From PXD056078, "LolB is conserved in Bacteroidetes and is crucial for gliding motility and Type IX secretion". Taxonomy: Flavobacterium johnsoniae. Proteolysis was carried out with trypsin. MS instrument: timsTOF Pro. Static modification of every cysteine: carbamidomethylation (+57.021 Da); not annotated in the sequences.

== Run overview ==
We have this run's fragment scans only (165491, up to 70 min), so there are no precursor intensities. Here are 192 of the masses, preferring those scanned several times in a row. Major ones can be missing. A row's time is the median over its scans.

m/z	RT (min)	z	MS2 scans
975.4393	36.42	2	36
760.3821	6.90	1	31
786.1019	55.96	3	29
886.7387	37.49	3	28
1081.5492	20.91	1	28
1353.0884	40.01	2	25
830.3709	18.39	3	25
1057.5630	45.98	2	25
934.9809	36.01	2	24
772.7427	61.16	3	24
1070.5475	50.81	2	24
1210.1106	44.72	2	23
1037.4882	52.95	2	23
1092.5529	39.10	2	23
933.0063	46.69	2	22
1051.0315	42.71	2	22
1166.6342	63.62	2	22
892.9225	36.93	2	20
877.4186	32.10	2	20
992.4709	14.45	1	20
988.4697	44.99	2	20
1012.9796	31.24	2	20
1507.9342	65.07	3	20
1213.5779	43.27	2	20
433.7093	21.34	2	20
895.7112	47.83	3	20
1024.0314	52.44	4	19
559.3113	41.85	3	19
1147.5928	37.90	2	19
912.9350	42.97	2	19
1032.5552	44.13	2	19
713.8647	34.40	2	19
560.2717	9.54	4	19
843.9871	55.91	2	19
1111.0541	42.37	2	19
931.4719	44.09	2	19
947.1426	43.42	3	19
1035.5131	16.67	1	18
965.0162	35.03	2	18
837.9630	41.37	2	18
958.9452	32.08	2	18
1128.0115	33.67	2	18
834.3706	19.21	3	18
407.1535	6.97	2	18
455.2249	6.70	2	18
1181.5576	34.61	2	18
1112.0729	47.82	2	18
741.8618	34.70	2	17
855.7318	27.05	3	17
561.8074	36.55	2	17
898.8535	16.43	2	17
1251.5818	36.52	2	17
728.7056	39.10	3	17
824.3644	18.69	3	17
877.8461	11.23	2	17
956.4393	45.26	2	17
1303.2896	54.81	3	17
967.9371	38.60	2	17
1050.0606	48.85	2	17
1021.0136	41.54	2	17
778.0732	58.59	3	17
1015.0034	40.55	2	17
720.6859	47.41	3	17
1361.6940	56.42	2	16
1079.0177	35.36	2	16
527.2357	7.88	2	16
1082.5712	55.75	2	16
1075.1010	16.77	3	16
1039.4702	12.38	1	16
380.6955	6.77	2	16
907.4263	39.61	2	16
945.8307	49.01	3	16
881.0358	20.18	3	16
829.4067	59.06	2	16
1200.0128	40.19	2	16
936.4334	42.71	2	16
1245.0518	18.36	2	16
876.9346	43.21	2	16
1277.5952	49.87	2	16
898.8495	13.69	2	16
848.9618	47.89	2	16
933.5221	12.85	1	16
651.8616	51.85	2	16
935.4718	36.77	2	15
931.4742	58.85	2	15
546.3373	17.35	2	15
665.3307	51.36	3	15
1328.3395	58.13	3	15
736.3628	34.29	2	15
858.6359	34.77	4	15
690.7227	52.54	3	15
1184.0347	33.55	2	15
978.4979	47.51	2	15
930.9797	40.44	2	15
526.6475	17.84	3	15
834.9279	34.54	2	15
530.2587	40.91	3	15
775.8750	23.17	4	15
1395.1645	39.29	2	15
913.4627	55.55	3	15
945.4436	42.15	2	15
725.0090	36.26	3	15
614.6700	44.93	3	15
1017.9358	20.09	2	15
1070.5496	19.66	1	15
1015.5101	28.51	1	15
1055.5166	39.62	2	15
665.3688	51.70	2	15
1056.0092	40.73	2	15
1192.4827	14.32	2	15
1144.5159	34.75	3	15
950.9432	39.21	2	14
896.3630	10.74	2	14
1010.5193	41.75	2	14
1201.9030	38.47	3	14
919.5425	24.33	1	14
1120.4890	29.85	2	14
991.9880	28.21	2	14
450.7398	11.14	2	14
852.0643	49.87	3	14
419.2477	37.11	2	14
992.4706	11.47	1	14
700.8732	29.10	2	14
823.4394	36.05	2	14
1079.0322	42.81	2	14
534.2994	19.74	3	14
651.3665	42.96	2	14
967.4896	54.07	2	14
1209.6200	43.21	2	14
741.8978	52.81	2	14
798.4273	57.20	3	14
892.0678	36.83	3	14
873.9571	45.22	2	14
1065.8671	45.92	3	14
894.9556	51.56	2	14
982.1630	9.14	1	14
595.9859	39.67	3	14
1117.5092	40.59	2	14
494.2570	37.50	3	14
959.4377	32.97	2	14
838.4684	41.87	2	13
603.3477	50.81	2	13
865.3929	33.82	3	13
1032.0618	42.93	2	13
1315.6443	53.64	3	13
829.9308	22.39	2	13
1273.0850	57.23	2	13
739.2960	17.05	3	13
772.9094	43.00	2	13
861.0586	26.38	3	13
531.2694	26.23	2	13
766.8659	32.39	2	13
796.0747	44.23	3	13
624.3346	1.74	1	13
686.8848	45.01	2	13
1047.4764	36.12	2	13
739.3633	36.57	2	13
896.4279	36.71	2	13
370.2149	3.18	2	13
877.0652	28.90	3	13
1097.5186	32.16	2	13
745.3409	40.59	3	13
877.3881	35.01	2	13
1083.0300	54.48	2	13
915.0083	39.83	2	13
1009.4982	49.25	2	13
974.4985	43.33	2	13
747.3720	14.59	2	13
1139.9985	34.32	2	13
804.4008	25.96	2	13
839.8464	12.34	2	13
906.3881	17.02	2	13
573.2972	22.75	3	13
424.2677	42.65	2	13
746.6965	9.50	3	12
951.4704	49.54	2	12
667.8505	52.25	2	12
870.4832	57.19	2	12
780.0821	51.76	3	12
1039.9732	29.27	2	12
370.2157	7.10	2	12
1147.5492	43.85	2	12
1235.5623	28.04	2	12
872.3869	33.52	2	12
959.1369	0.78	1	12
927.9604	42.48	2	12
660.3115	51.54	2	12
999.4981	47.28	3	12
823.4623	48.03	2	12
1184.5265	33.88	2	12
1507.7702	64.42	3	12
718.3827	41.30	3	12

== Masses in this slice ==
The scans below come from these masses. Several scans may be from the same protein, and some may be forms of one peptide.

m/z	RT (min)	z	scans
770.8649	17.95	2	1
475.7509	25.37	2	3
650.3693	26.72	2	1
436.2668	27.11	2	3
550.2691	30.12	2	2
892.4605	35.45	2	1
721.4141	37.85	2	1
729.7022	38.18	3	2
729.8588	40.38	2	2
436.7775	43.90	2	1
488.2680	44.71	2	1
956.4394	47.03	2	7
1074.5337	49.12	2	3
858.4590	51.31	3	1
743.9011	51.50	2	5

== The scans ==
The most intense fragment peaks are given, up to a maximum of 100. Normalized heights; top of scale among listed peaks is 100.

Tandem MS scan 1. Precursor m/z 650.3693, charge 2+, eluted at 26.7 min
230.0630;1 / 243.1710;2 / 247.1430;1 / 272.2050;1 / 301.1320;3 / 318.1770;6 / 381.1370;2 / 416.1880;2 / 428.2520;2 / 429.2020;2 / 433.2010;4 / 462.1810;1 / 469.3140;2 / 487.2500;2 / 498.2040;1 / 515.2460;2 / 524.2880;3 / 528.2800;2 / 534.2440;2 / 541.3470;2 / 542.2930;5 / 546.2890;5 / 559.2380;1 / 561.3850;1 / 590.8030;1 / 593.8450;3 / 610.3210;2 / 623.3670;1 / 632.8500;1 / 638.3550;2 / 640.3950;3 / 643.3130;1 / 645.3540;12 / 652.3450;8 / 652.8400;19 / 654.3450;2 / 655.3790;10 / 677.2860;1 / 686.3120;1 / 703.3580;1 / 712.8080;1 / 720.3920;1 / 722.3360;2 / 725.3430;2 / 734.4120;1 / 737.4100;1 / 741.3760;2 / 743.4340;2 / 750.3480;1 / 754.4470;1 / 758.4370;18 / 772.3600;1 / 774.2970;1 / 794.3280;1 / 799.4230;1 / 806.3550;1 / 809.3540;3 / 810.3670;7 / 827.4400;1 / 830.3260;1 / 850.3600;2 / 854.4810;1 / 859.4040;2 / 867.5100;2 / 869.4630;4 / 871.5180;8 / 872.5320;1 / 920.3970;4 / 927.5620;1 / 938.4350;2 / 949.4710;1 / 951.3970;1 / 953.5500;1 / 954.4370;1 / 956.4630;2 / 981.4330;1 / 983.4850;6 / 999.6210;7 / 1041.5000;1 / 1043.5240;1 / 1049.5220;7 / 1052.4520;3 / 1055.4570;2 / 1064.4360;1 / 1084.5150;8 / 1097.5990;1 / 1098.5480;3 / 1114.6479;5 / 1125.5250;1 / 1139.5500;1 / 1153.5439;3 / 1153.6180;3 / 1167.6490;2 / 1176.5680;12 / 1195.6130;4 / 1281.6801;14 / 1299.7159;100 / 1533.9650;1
Putative peptide: NADKILVLDNGK [confident, 99%]
Protein: ABC transporter, permease/ATP-binding protein (SAMN05444388_11538, A0A1M6TKT4)
Annotated peaks: y3 = 318.1770, internal ADKI = 428.2520, b4 = 429.2020, y4 = 433.2010, b5-H2O = 524.2880, y5-H2O = 528.2800, b5 = 542.2930, y5 = 546.2890, b6-NH3 = 638.3550, y6 = 645.3540, b6 = 655.3790, b7-NH3 = 737.4100, b7 = 754.4470, y7 = 758.4370, y8 = 871.5180, y9 = 999.6210, y10 = 1114.6479, b11 = 1153.6180

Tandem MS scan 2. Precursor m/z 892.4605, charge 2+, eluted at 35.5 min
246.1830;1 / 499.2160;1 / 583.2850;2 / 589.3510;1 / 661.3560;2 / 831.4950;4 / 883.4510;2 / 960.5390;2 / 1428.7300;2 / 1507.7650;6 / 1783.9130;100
Putative peptide: YIGEFDVEKNTLEVK [probable, 90%]
Protein: homoserine dehydrogenase (Fjoh_1492, A5FJU4)
Annotated peaks: y2 = 246.1830, y5 = 589.3510, y11++ = 661.3560, y7 = 831.4950, precursor-H2O++ = 883.4510, y8 = 960.5390, y13 = 1507.7650, precursor = 1783.9130

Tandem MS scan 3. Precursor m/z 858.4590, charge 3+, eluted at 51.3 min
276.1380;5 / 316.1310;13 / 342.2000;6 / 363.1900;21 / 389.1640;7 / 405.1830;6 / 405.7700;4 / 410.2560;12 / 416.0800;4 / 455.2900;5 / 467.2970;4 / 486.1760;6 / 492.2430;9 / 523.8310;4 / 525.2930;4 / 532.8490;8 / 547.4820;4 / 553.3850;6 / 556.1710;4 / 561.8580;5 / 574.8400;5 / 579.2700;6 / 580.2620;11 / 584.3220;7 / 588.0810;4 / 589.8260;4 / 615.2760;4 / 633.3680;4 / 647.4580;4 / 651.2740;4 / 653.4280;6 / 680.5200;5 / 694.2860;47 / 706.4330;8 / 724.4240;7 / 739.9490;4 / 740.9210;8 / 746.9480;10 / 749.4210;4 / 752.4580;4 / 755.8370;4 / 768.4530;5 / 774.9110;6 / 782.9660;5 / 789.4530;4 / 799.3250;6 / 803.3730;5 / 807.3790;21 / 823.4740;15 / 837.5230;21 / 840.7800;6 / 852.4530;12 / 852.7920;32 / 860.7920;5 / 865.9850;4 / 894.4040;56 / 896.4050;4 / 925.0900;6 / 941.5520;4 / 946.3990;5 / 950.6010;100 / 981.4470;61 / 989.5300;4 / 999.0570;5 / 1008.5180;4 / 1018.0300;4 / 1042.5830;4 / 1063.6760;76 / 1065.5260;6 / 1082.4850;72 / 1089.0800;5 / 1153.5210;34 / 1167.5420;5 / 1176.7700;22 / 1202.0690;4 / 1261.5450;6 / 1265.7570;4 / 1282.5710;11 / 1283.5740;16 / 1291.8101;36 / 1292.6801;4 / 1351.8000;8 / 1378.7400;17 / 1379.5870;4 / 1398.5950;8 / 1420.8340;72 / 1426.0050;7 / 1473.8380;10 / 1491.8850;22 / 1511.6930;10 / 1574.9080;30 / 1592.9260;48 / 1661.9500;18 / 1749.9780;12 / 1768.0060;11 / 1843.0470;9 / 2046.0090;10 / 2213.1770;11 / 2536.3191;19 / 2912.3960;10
Putative peptide: ALLKNPSILILDEATSSLDSESEK [confident, 99%]
Protein: ABC transporter, permease/ATP-binding protein (SAMN05444388_11538, A0A1M6TKT4)
Annotated peaks: internal ILD = 342.2000, y3 = 363.1900, internal EATS = 389.1640, b8-H2O++ = 410.2560, internal LILD = 455.2900, b9-NH3++ = 467.2970, b10-NH3++ = 523.8310, y5 = 579.2700, y6 = 694.2860, b7-H2O = 706.4330, b7 = 724.4240, y14++ = 755.8370, y15-H2O++ = 803.3730, y7 = 807.3790, b8 = 837.5230, precursor-H2O+++ = 852.4530, precursor-NH3+++ = 852.7920, y8 = 894.4040, b9 = 950.6010, y9 = 981.4470, b19-NH3++ = 989.5300, y19-H2O++ = 1008.5180, b10 = 1063.6760, y20-H2O++ = 1065.5260, y10 = 1082.4850, y11 = 1153.5210, b11 = 1176.7700, y12 = 1282.5710, y12 M+1 = 1283.5740, b12 = 1291.8101, y13-H2O = 1379.5870, b13 = 1420.8340, b14 = 1491.8850, b15-H2O = 1574.9080, b15 = 1592.9260, b16-H2O = 1661.9500, b17-NH3 = 1749.9780

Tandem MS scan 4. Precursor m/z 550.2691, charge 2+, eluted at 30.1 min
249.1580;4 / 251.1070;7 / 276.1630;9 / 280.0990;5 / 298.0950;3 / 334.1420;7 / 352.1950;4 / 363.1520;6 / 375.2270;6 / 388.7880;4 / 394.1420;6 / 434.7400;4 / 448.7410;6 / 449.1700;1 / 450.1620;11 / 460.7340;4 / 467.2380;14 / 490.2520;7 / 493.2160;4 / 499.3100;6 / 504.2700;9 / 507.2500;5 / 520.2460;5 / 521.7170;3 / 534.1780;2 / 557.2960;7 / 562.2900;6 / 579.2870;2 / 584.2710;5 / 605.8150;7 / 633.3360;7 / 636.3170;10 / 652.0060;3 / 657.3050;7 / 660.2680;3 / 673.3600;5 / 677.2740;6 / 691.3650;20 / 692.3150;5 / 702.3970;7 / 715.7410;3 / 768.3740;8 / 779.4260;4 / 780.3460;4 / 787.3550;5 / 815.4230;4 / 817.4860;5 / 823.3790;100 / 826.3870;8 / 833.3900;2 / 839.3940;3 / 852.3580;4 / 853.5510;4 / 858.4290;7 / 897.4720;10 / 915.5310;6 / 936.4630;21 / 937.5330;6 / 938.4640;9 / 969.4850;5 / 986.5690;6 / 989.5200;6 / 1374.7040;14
Putative peptide: YIGEFDVEK [probable, 95%]
Protein: homoserine dehydrogenase (Fjoh_1492, A5FJU4)
Annotated peaks: a2 = 249.1580, internal GEF = 334.1420, y3 = 375.2270, internal GEFD = 449.1700, y4 = 490.2520, y7 = 823.3790, y8 = 936.4630

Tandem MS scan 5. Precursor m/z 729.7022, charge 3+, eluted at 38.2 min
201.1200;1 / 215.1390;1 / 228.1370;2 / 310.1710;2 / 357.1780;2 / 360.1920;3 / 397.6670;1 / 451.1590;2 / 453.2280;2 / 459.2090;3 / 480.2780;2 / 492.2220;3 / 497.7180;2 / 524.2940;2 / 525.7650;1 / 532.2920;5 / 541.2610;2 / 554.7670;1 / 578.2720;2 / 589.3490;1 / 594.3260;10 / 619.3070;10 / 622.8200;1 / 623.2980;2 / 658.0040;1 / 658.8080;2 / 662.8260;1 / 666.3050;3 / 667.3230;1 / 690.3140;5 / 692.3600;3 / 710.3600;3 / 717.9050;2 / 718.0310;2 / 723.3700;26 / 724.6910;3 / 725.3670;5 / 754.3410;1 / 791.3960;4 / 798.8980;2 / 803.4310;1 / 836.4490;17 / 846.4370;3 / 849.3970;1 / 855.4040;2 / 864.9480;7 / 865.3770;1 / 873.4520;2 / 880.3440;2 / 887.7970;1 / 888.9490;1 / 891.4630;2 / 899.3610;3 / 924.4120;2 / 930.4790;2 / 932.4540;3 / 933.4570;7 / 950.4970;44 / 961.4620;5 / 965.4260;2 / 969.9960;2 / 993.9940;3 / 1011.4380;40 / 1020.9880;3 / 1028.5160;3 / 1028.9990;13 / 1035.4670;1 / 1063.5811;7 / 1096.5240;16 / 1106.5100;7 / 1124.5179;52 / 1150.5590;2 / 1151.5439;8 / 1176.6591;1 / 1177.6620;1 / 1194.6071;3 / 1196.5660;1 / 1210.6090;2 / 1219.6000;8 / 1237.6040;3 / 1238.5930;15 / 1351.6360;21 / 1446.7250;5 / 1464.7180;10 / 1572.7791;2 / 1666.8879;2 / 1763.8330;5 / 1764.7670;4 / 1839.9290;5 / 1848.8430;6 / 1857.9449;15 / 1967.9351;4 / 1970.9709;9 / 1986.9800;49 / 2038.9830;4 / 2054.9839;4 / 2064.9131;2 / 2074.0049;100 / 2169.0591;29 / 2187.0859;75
Putative peptide: ISEEGTHQELINLENGIYK [confident, 99%]
Protein: ABC transporter, permease/ATP-binding protein (SAMN05444388_11538, A0A1M6TKT4)
Annotated peaks: b2 = 201.1200, y2 = 310.1710, internal NLE = 357.1780, b4 = 459.2090, y4 = 480.2780, b9-NH3++ = 497.7180, y9++ = 532.2920, y5 = 594.3260, b11++ = 619.3070, b12-H2O++ = 667.3230, y6 = 723.3700, b7 = 754.3410, y7 = 836.4490, y15++ = 864.9480, b8-NH3 = 865.3770, y8-NH3 = 933.4570, y8 = 950.4970, y17++ = 993.9940, b9 = 1011.4380, b18++ = 1020.9880, y18-H2O++ = 1028.5160, y18-NH3++ = 1028.9990, y9 = 1063.5811, a10 = 1096.5240, b10-H2O = 1106.5100, b10 = 1124.5179, y10 = 1176.6591, y10 M+1 = 1177.6620, b11-H2O = 1219.6000, b11 = 1237.6040, b12 = 1351.6360, b13-H2O = 1446.7250, b13 = 1464.7180, y16-H2O = 1839.9290, y16 = 1857.9449, y17 = 1986.9800, y18 = 2074.0049, precursor = 2187.0859

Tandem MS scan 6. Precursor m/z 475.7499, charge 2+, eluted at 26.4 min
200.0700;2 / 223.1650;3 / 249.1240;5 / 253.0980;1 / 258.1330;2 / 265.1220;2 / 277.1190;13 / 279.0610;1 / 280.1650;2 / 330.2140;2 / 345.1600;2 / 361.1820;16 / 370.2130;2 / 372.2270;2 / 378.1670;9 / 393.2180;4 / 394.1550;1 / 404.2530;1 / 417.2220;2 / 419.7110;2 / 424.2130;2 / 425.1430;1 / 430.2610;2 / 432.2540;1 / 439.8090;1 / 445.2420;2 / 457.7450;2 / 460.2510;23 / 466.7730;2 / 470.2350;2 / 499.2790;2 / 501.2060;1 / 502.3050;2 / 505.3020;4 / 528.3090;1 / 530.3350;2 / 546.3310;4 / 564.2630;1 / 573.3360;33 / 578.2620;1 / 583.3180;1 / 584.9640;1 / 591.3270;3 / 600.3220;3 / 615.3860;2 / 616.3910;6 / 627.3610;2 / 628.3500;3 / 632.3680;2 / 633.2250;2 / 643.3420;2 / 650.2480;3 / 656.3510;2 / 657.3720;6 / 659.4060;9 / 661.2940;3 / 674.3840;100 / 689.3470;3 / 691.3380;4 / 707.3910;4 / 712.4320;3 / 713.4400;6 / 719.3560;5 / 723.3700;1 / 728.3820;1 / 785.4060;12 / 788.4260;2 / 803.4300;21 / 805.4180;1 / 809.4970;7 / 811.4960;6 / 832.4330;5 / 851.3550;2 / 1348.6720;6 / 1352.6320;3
Putative peptide: FETLVGER [confident, 99%]
Protein: ABC transporter, permease/ATP-binding protein (SAMN05444388_11538, A0A1M6TKT4)
Annotated peaks: a2 = 249.1240, b2 = 277.1190, y3 = 361.1820, b3 = 378.1670, y4 = 460.2510, y5 = 573.3360, y6 = 674.3840, y7 = 803.4300

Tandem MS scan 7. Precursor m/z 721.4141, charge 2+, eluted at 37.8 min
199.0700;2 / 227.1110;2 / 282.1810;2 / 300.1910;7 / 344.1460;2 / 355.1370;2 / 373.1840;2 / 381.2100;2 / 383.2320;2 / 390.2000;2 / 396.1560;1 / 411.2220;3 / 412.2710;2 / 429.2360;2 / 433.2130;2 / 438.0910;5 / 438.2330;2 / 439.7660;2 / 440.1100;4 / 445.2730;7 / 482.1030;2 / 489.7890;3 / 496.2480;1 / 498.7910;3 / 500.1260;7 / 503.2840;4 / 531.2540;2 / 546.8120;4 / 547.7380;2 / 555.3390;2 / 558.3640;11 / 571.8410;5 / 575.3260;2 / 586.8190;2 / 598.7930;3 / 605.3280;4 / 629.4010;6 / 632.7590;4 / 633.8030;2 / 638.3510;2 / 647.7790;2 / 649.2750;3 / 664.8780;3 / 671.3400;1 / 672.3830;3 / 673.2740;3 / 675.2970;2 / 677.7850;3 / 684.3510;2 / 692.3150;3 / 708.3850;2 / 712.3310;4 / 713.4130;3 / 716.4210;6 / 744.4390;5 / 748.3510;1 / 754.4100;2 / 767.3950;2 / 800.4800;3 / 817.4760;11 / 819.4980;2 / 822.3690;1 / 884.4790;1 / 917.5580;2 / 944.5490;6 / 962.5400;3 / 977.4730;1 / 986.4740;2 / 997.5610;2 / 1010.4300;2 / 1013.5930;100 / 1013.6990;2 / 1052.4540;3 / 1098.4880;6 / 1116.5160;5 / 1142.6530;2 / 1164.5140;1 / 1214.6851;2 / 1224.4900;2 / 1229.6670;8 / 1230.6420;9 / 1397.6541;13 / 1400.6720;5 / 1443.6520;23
Putative peptide: LVSEPVTSAIGQLK [confident, 99%]
Protein: homoserine dehydrogenase (Fjoh_1492, A5FJU4)
Annotated peaks: b3-H2O = 282.1810, b3 = 300.1910, b4-H2O = 411.2220, b4 = 429.2360, y4 = 445.2730, y10-NH3++ = 498.7910, y5 = 558.3640, y6 = 629.4010, y13++ = 664.8780, b7-H2O = 708.3850, y7 = 716.4210, y8 = 817.4760, b9 = 884.4790, b10 = 997.5610, y10 = 1013.5930, y11 = 1142.6530, y12 = 1229.6670

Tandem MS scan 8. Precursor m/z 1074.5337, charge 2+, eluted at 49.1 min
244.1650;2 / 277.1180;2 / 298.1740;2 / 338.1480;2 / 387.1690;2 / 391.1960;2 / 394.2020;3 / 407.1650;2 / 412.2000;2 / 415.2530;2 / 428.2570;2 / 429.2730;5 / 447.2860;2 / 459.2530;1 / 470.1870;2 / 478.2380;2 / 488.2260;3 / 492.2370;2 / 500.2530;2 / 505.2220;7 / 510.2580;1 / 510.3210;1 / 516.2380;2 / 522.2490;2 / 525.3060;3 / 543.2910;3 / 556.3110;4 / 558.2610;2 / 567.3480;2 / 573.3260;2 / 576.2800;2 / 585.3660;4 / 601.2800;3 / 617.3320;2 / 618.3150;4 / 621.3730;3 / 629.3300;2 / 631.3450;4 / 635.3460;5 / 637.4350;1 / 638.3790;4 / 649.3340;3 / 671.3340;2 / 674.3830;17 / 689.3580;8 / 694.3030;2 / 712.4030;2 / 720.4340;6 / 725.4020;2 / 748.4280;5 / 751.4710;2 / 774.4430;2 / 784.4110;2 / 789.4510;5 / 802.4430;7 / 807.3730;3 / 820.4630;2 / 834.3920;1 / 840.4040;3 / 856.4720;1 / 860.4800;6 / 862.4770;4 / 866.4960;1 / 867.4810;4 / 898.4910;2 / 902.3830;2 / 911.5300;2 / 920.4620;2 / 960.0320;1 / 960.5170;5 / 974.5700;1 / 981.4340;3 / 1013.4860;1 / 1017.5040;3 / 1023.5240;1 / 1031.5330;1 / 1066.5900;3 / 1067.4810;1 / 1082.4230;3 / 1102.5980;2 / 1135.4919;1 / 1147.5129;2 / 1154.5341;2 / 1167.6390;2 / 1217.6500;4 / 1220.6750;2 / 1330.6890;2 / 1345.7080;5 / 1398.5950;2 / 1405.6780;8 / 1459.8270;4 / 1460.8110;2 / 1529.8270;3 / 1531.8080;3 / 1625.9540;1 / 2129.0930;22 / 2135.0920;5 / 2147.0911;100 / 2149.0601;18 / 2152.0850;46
Against scan 3, this peptide measures about 425.30 Da lighter. The peaks in common include that scan's y7 and y9. Moved by the same mass: scan 3's b9 to 525.3060 (b5 here), b10 to 638.3790 (b6 here), b11 to 751.4710 (b7 here), b12 to 866.4960 (b8 here), b14 to 1066.5900 (b10 here).
Putative peptide: NPSILILDEATSSLDSESEK [probable, 90%]
Protein: ABC transporter, permease/ATP-binding protein (SAMN05444388_11538, A0A1M6TKT4)
Annotated peaks: b4-H2O = 394.2020, y4 = 492.2370, b5 = 525.3060, b6-NH3 = 621.3730, b6 = 638.3790, b7 = 751.4710, y7 = 807.3730, b8 = 866.4960, y9 = 981.4340, y19++ = 1017.5040, b10 = 1066.5900, y11-H2O = 1135.4919, b11 = 1167.6390

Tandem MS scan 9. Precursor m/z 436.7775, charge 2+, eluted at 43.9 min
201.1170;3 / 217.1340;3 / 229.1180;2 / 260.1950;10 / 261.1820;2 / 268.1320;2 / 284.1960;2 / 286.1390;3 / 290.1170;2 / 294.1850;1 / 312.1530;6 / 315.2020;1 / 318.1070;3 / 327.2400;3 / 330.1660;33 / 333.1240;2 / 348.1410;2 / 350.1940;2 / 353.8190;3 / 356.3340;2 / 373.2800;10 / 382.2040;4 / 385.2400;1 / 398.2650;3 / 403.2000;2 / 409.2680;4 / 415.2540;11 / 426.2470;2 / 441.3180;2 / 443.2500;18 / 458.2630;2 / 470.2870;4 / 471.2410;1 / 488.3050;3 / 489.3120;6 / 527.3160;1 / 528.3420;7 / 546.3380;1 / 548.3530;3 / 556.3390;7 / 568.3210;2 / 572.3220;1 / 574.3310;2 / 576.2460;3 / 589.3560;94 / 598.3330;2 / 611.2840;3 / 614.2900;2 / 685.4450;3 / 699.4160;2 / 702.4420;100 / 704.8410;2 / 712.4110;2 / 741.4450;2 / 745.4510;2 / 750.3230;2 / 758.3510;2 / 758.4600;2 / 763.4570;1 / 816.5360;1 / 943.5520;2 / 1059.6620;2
Putative peptide: GLITDILK [confident, 99%]
Protein: homoserine dehydrogenase (Fjoh_1492, A5FJU4)
Annotated peaks: internal DI = 229.1180, y2 = 260.1950, b3 = 284.1960, internal ITD-H2O = 312.1530, internal ITD = 330.1660, y3 = 373.2800, b4 = 385.2400, internal LITD = 443.2500, y4 = 488.3050, y5-NH3 = 572.3220, y5 = 589.3560, y6 = 702.4420

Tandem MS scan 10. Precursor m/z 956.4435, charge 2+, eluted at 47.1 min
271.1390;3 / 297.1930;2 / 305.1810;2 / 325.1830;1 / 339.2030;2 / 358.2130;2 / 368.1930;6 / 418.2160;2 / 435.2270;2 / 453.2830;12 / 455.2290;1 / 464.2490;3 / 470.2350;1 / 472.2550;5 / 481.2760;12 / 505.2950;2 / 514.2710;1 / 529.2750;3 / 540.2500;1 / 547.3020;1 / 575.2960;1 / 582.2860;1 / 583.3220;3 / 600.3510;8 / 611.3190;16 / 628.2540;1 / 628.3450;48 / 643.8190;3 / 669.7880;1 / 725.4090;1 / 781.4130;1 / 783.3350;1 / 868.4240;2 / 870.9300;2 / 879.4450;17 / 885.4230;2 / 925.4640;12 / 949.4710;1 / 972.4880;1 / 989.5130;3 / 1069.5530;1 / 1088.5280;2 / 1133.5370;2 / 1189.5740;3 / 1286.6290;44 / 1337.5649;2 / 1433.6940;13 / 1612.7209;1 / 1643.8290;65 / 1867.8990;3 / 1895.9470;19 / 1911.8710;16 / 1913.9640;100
Putative peptide: no confident match

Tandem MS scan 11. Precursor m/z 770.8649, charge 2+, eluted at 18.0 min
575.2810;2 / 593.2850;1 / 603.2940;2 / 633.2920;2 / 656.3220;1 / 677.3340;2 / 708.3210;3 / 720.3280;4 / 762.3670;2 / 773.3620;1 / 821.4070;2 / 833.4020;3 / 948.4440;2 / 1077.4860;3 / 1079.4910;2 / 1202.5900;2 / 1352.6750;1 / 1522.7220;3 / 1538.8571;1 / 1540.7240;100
Putative peptide: STFKEDLSGNDTAR [confident, 99%]
Protein: homoserine dehydrogenase (Fjoh_1492, A5FJU4)
Annotated peaks: b5-H2O = 575.2810, b5 = 593.2850, y11++ = 603.2940, y6 = 633.2920, b6 = 708.3210, y7 = 720.3280, precursor-NH3++ = 762.3670, b7 = 821.4070, y8 = 833.4020, y9 = 948.4440, y10 = 1077.4860, b10 = 1079.4910, precursor = 1540.7240

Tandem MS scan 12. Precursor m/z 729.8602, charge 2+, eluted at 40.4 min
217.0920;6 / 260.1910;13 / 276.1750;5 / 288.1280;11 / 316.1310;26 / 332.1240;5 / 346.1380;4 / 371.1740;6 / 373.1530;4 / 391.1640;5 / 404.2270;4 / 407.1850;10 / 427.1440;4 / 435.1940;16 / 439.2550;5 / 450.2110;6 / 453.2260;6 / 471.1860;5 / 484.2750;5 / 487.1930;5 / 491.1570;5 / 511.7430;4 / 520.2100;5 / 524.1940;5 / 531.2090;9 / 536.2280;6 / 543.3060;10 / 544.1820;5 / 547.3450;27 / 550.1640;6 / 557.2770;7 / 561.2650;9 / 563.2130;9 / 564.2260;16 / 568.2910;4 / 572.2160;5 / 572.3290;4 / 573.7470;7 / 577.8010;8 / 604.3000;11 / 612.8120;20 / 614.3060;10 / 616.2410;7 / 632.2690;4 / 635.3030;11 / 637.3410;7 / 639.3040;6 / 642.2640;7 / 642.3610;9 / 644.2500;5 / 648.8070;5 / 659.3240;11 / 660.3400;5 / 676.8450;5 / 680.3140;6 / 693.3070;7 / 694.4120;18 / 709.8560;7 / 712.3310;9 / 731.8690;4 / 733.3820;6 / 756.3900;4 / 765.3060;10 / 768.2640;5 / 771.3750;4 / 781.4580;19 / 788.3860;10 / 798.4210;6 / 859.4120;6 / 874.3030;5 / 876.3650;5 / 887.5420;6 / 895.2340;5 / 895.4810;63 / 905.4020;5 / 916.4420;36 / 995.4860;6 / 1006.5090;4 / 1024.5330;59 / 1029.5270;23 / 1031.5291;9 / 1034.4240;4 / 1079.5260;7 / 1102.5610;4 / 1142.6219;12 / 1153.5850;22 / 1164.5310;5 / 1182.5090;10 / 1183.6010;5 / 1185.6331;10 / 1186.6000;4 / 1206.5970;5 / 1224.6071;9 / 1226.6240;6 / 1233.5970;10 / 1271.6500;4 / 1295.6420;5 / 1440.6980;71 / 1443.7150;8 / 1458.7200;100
Putative peptide: FSAEENSFSSILK [confident, 99%]
Protein: homoserine dehydrogenase (Fjoh_1492, A5FJU4)
Annotated peaks: b4 = 435.1940, y5 = 547.3450, b5 = 564.2260, y10-H2O++ = 568.2910, y11-NH3++ = 604.3000, y11++ = 612.8120, y6 = 694.4120, b7 = 765.3060, y7 = 781.4580, y8 = 895.4810, y9-H2O = 1006.5090, y9 = 1024.5330, y10 = 1153.5850, b11-NH3 = 1182.5090, y11-H2O = 1206.5970, y11 = 1224.6071, precursor = 1458.7200

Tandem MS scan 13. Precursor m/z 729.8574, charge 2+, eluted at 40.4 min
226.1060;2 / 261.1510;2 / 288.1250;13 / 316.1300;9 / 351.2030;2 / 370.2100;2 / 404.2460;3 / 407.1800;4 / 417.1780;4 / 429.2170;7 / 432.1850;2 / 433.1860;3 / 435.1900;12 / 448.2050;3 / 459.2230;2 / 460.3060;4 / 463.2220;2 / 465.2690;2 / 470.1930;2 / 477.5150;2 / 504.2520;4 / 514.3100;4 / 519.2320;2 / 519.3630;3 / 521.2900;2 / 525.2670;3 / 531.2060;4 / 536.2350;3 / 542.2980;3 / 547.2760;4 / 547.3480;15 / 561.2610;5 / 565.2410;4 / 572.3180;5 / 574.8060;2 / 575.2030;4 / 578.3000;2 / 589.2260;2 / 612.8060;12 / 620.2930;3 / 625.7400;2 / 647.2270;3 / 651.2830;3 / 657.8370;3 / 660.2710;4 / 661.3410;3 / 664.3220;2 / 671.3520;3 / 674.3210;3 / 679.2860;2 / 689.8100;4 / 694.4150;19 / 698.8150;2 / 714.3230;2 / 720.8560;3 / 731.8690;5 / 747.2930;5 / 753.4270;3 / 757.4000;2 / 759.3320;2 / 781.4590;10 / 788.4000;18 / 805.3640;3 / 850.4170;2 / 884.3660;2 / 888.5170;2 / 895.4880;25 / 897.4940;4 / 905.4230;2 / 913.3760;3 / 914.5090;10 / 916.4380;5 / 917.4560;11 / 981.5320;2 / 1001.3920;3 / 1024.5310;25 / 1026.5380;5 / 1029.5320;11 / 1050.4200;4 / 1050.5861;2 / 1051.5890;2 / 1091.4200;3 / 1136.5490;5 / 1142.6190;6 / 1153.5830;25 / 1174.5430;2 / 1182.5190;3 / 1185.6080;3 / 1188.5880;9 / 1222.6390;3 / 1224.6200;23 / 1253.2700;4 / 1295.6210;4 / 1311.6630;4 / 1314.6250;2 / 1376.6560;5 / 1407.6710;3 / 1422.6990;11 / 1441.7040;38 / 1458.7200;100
Same precursor as scan 12 and at about the same time. The peaks in common include scan 12's y5, y6, y7, y8, y9, y10, y11 and y11++.
Putative peptide: FSAEENSFSSILK [confident, 99%]
Protein: homoserine dehydrogenase (Fjoh_1492, A5FJU4)
Annotated peaks: b4-H2O = 417.1780, b4 = 435.1900, y4 = 460.3060, y9-NH3++ = 504.2520, y5 = 547.3480, y11++ = 612.8060, b6-H2O = 660.2710, y6 = 694.4150, precursor-H2O++ = 720.8560, b7-H2O = 747.2930, y7 = 781.4590, y8 = 895.4880, y9 = 1024.5310, y10-NH3 = 1136.5490, y10 = 1153.5830, b11-NH3 = 1182.5190, y11 = 1224.6200, y12 = 1311.6630, precursor = 1458.7200

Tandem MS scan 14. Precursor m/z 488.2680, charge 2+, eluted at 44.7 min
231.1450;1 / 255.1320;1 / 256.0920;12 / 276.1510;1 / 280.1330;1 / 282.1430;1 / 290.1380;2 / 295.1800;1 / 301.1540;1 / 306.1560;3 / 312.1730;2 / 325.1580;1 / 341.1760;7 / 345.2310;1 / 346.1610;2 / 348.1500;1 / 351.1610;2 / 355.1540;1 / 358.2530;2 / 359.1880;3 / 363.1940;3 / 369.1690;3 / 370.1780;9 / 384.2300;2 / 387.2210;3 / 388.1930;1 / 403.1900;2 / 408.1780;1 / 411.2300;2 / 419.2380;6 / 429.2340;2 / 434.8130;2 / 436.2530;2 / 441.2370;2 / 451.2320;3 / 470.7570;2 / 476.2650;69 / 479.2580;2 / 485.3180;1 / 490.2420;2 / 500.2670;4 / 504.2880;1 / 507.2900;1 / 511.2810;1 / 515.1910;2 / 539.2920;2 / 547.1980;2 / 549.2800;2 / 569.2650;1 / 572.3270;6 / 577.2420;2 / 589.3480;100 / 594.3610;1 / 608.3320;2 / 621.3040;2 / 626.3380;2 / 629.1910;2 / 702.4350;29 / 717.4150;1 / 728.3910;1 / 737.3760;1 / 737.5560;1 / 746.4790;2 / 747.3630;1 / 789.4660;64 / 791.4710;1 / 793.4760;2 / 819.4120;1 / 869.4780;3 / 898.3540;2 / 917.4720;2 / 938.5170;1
Putative peptide: DASLLGLMR [confident, 99%]
Protein: homoserine dehydrogenase (Fjoh_1492, A5FJU4)
Annotated peaks: b3-H2O = 256.0920, y5++ = 295.1800, y2 = 306.1560, y3 = 419.2380, y4 = 476.2650, precursor-H2O++ = 479.2580, b5 = 500.2670, b6-H2O = 539.2920, y5-NH3 = 572.3270, y5 = 589.3480, y6 = 702.4350, y7 = 789.4660

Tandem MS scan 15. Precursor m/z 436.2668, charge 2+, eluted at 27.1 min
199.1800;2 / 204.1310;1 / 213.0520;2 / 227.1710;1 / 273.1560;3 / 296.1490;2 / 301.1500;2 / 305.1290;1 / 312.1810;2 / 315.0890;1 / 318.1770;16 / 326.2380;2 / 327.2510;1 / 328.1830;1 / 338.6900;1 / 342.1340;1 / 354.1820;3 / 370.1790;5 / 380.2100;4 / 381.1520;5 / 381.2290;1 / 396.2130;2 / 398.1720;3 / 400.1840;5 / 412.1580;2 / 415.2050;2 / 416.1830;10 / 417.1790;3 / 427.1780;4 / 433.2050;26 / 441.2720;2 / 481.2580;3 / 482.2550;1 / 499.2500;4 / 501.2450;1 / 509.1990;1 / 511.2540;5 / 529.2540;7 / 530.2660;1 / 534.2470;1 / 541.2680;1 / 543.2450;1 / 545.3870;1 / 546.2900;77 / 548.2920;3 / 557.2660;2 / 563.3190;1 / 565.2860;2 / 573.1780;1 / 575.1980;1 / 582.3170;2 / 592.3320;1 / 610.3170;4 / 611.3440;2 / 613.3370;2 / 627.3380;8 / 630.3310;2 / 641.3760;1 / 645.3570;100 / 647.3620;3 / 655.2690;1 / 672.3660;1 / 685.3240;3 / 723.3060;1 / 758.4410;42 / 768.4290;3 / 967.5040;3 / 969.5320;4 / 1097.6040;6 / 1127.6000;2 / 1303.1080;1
Compared with scan 1, this peptide measures about 428.20 Da lighter. Shared peaks include that scan's y3, y4, y5, y6 and y7. Moved by the same mass: that scan's b6 to 227.1710 (b2 here), b7 to 326.2380 (b3 here).
Putative peptide: ILVLDNGK [confident, 99%]
Protein: ABC transporter, permease/ATP-binding protein (SAMN05444388_11538, A0A1M6TKT4)
Annotated peaks: a2 = 199.1800, y2 = 204.1310, b2 = 227.1710, y3-NH3 = 301.1500, y3 = 318.1770, b3 = 326.2380, internal LDNG = 400.1840, y4-NH3 = 416.1830, y4 = 433.2050, internal LVLD = 441.2720, y5-NH3 = 529.2540, y5 = 546.2900, y6-H2O = 627.3380, y6 = 645.3570, y7 = 758.4410

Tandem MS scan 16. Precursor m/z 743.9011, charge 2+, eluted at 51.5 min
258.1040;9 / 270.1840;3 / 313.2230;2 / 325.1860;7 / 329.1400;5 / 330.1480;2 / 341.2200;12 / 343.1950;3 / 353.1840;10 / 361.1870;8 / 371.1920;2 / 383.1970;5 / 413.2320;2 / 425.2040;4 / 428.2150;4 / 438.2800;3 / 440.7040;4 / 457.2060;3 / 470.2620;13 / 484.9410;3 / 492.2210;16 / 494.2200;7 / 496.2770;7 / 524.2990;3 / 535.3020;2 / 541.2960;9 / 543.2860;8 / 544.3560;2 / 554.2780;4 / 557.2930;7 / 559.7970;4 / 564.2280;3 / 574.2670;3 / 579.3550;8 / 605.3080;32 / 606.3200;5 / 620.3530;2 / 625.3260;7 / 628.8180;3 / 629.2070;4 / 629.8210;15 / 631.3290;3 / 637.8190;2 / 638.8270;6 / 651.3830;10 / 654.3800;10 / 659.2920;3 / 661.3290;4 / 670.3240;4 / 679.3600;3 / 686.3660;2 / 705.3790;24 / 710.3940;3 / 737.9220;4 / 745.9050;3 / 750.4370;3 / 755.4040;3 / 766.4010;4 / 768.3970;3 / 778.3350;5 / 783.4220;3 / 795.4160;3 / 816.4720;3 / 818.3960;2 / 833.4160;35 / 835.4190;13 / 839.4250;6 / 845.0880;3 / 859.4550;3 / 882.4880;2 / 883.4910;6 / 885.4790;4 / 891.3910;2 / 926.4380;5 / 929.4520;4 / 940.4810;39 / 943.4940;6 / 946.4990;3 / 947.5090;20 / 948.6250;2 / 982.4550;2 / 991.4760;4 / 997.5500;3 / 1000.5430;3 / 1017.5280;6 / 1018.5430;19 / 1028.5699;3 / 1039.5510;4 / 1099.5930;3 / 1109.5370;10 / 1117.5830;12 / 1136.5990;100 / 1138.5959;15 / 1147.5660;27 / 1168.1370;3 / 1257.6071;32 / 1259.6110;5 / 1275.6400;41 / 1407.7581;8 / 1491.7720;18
Putative peptide: LVQEALEVLMEGR [confident, 99%]
Protein: ABC transporter, permease/ATP-binding protein (SAMN05444388_11538, A0A1M6TKT4)
Annotated peaks: a3 = 313.2230, b3 = 341.2200, y3 = 361.1870, internal VQEA = 428.2150, b4 = 470.2620, y4 = 492.2210, b5 = 541.2960, y5 = 605.3080, y11-H2O++ = 628.8180, y11++ = 637.8190, b6 = 654.3800, y6-H2O = 686.3660, b7-NH3 = 766.4010, b7 = 783.4220, y7 = 833.4160, b8 = 882.4880, y8 = 946.4990, y9 = 1017.5280, y11-NH3 = 1257.6071

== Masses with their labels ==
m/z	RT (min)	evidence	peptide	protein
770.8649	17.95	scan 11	STFKEDLSGNDTAR	homoserine dehydrogenase (A5FJU4)
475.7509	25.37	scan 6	FETLVGER	ABC transporter, permease/ATP-binding protein (A0A1M6TKT4)
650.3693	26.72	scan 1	NADKILVLDNGK	ABC transporter, permease/ATP-binding protein (A0A1M6TKT4)
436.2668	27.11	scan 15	ILVLDNGK	ABC transporter, permease/ATP-binding protein (A0A1M6TKT4)
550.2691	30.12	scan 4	YIGEFDVEK	homoserine dehydrogenase (A5FJU4)
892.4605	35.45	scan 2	YIGEFDVEKNTLEVK	homoserine dehydrogenase (A5FJU4)
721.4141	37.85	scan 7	LVSEPVTSAIGQLK	homoserine dehydrogenase (A5FJU4)
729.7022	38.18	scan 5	ISEEGTHQELINLENGIYK	ABC transporter, permease/ATP-binding protein (A0A1M6TKT4)
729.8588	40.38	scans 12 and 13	FSAEENSFSSILK	homoserine dehydrogenase (A5FJU4)
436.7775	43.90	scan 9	GLITDILK	homoserine dehydrogenase (A5FJU4)
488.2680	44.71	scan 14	DASLLGLMR	homoserine dehydrogenase (A5FJU4)
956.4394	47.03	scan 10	unknown	-
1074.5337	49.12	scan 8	NPSILILDEATSSLDSESEK	ABC transporter, permease/ATP-binding protein (A0A1M6TKT4)
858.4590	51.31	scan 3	ALLKNPSILILDEATSSLDSESEK	ABC transporter, permease/ATP-binding protein (A0A1M6TKT4)
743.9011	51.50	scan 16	LVQEALEVLMEGR	ABC transporter, permease/ATP-binding protein (A0A1M6TKT4)

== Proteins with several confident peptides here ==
- Scans 1, 3, 5, 6, 8, 15 and 16: 7 peptides of ABC transporter, permease/ATP-binding protein (SAMN05444388_11538, A0A1M6TKT4). These scans cover residues 480-487, 504-540 and 554-584 of its 594 residues.
- Scans 2, 4, 7, 9, 11, 12, 13 and 14: 7 peptides of homoserine dehydrogenase (Fjoh_1492, A5FJU4). These scans cover residues 202-237, 296-324 and 357-364 of its 377 residues.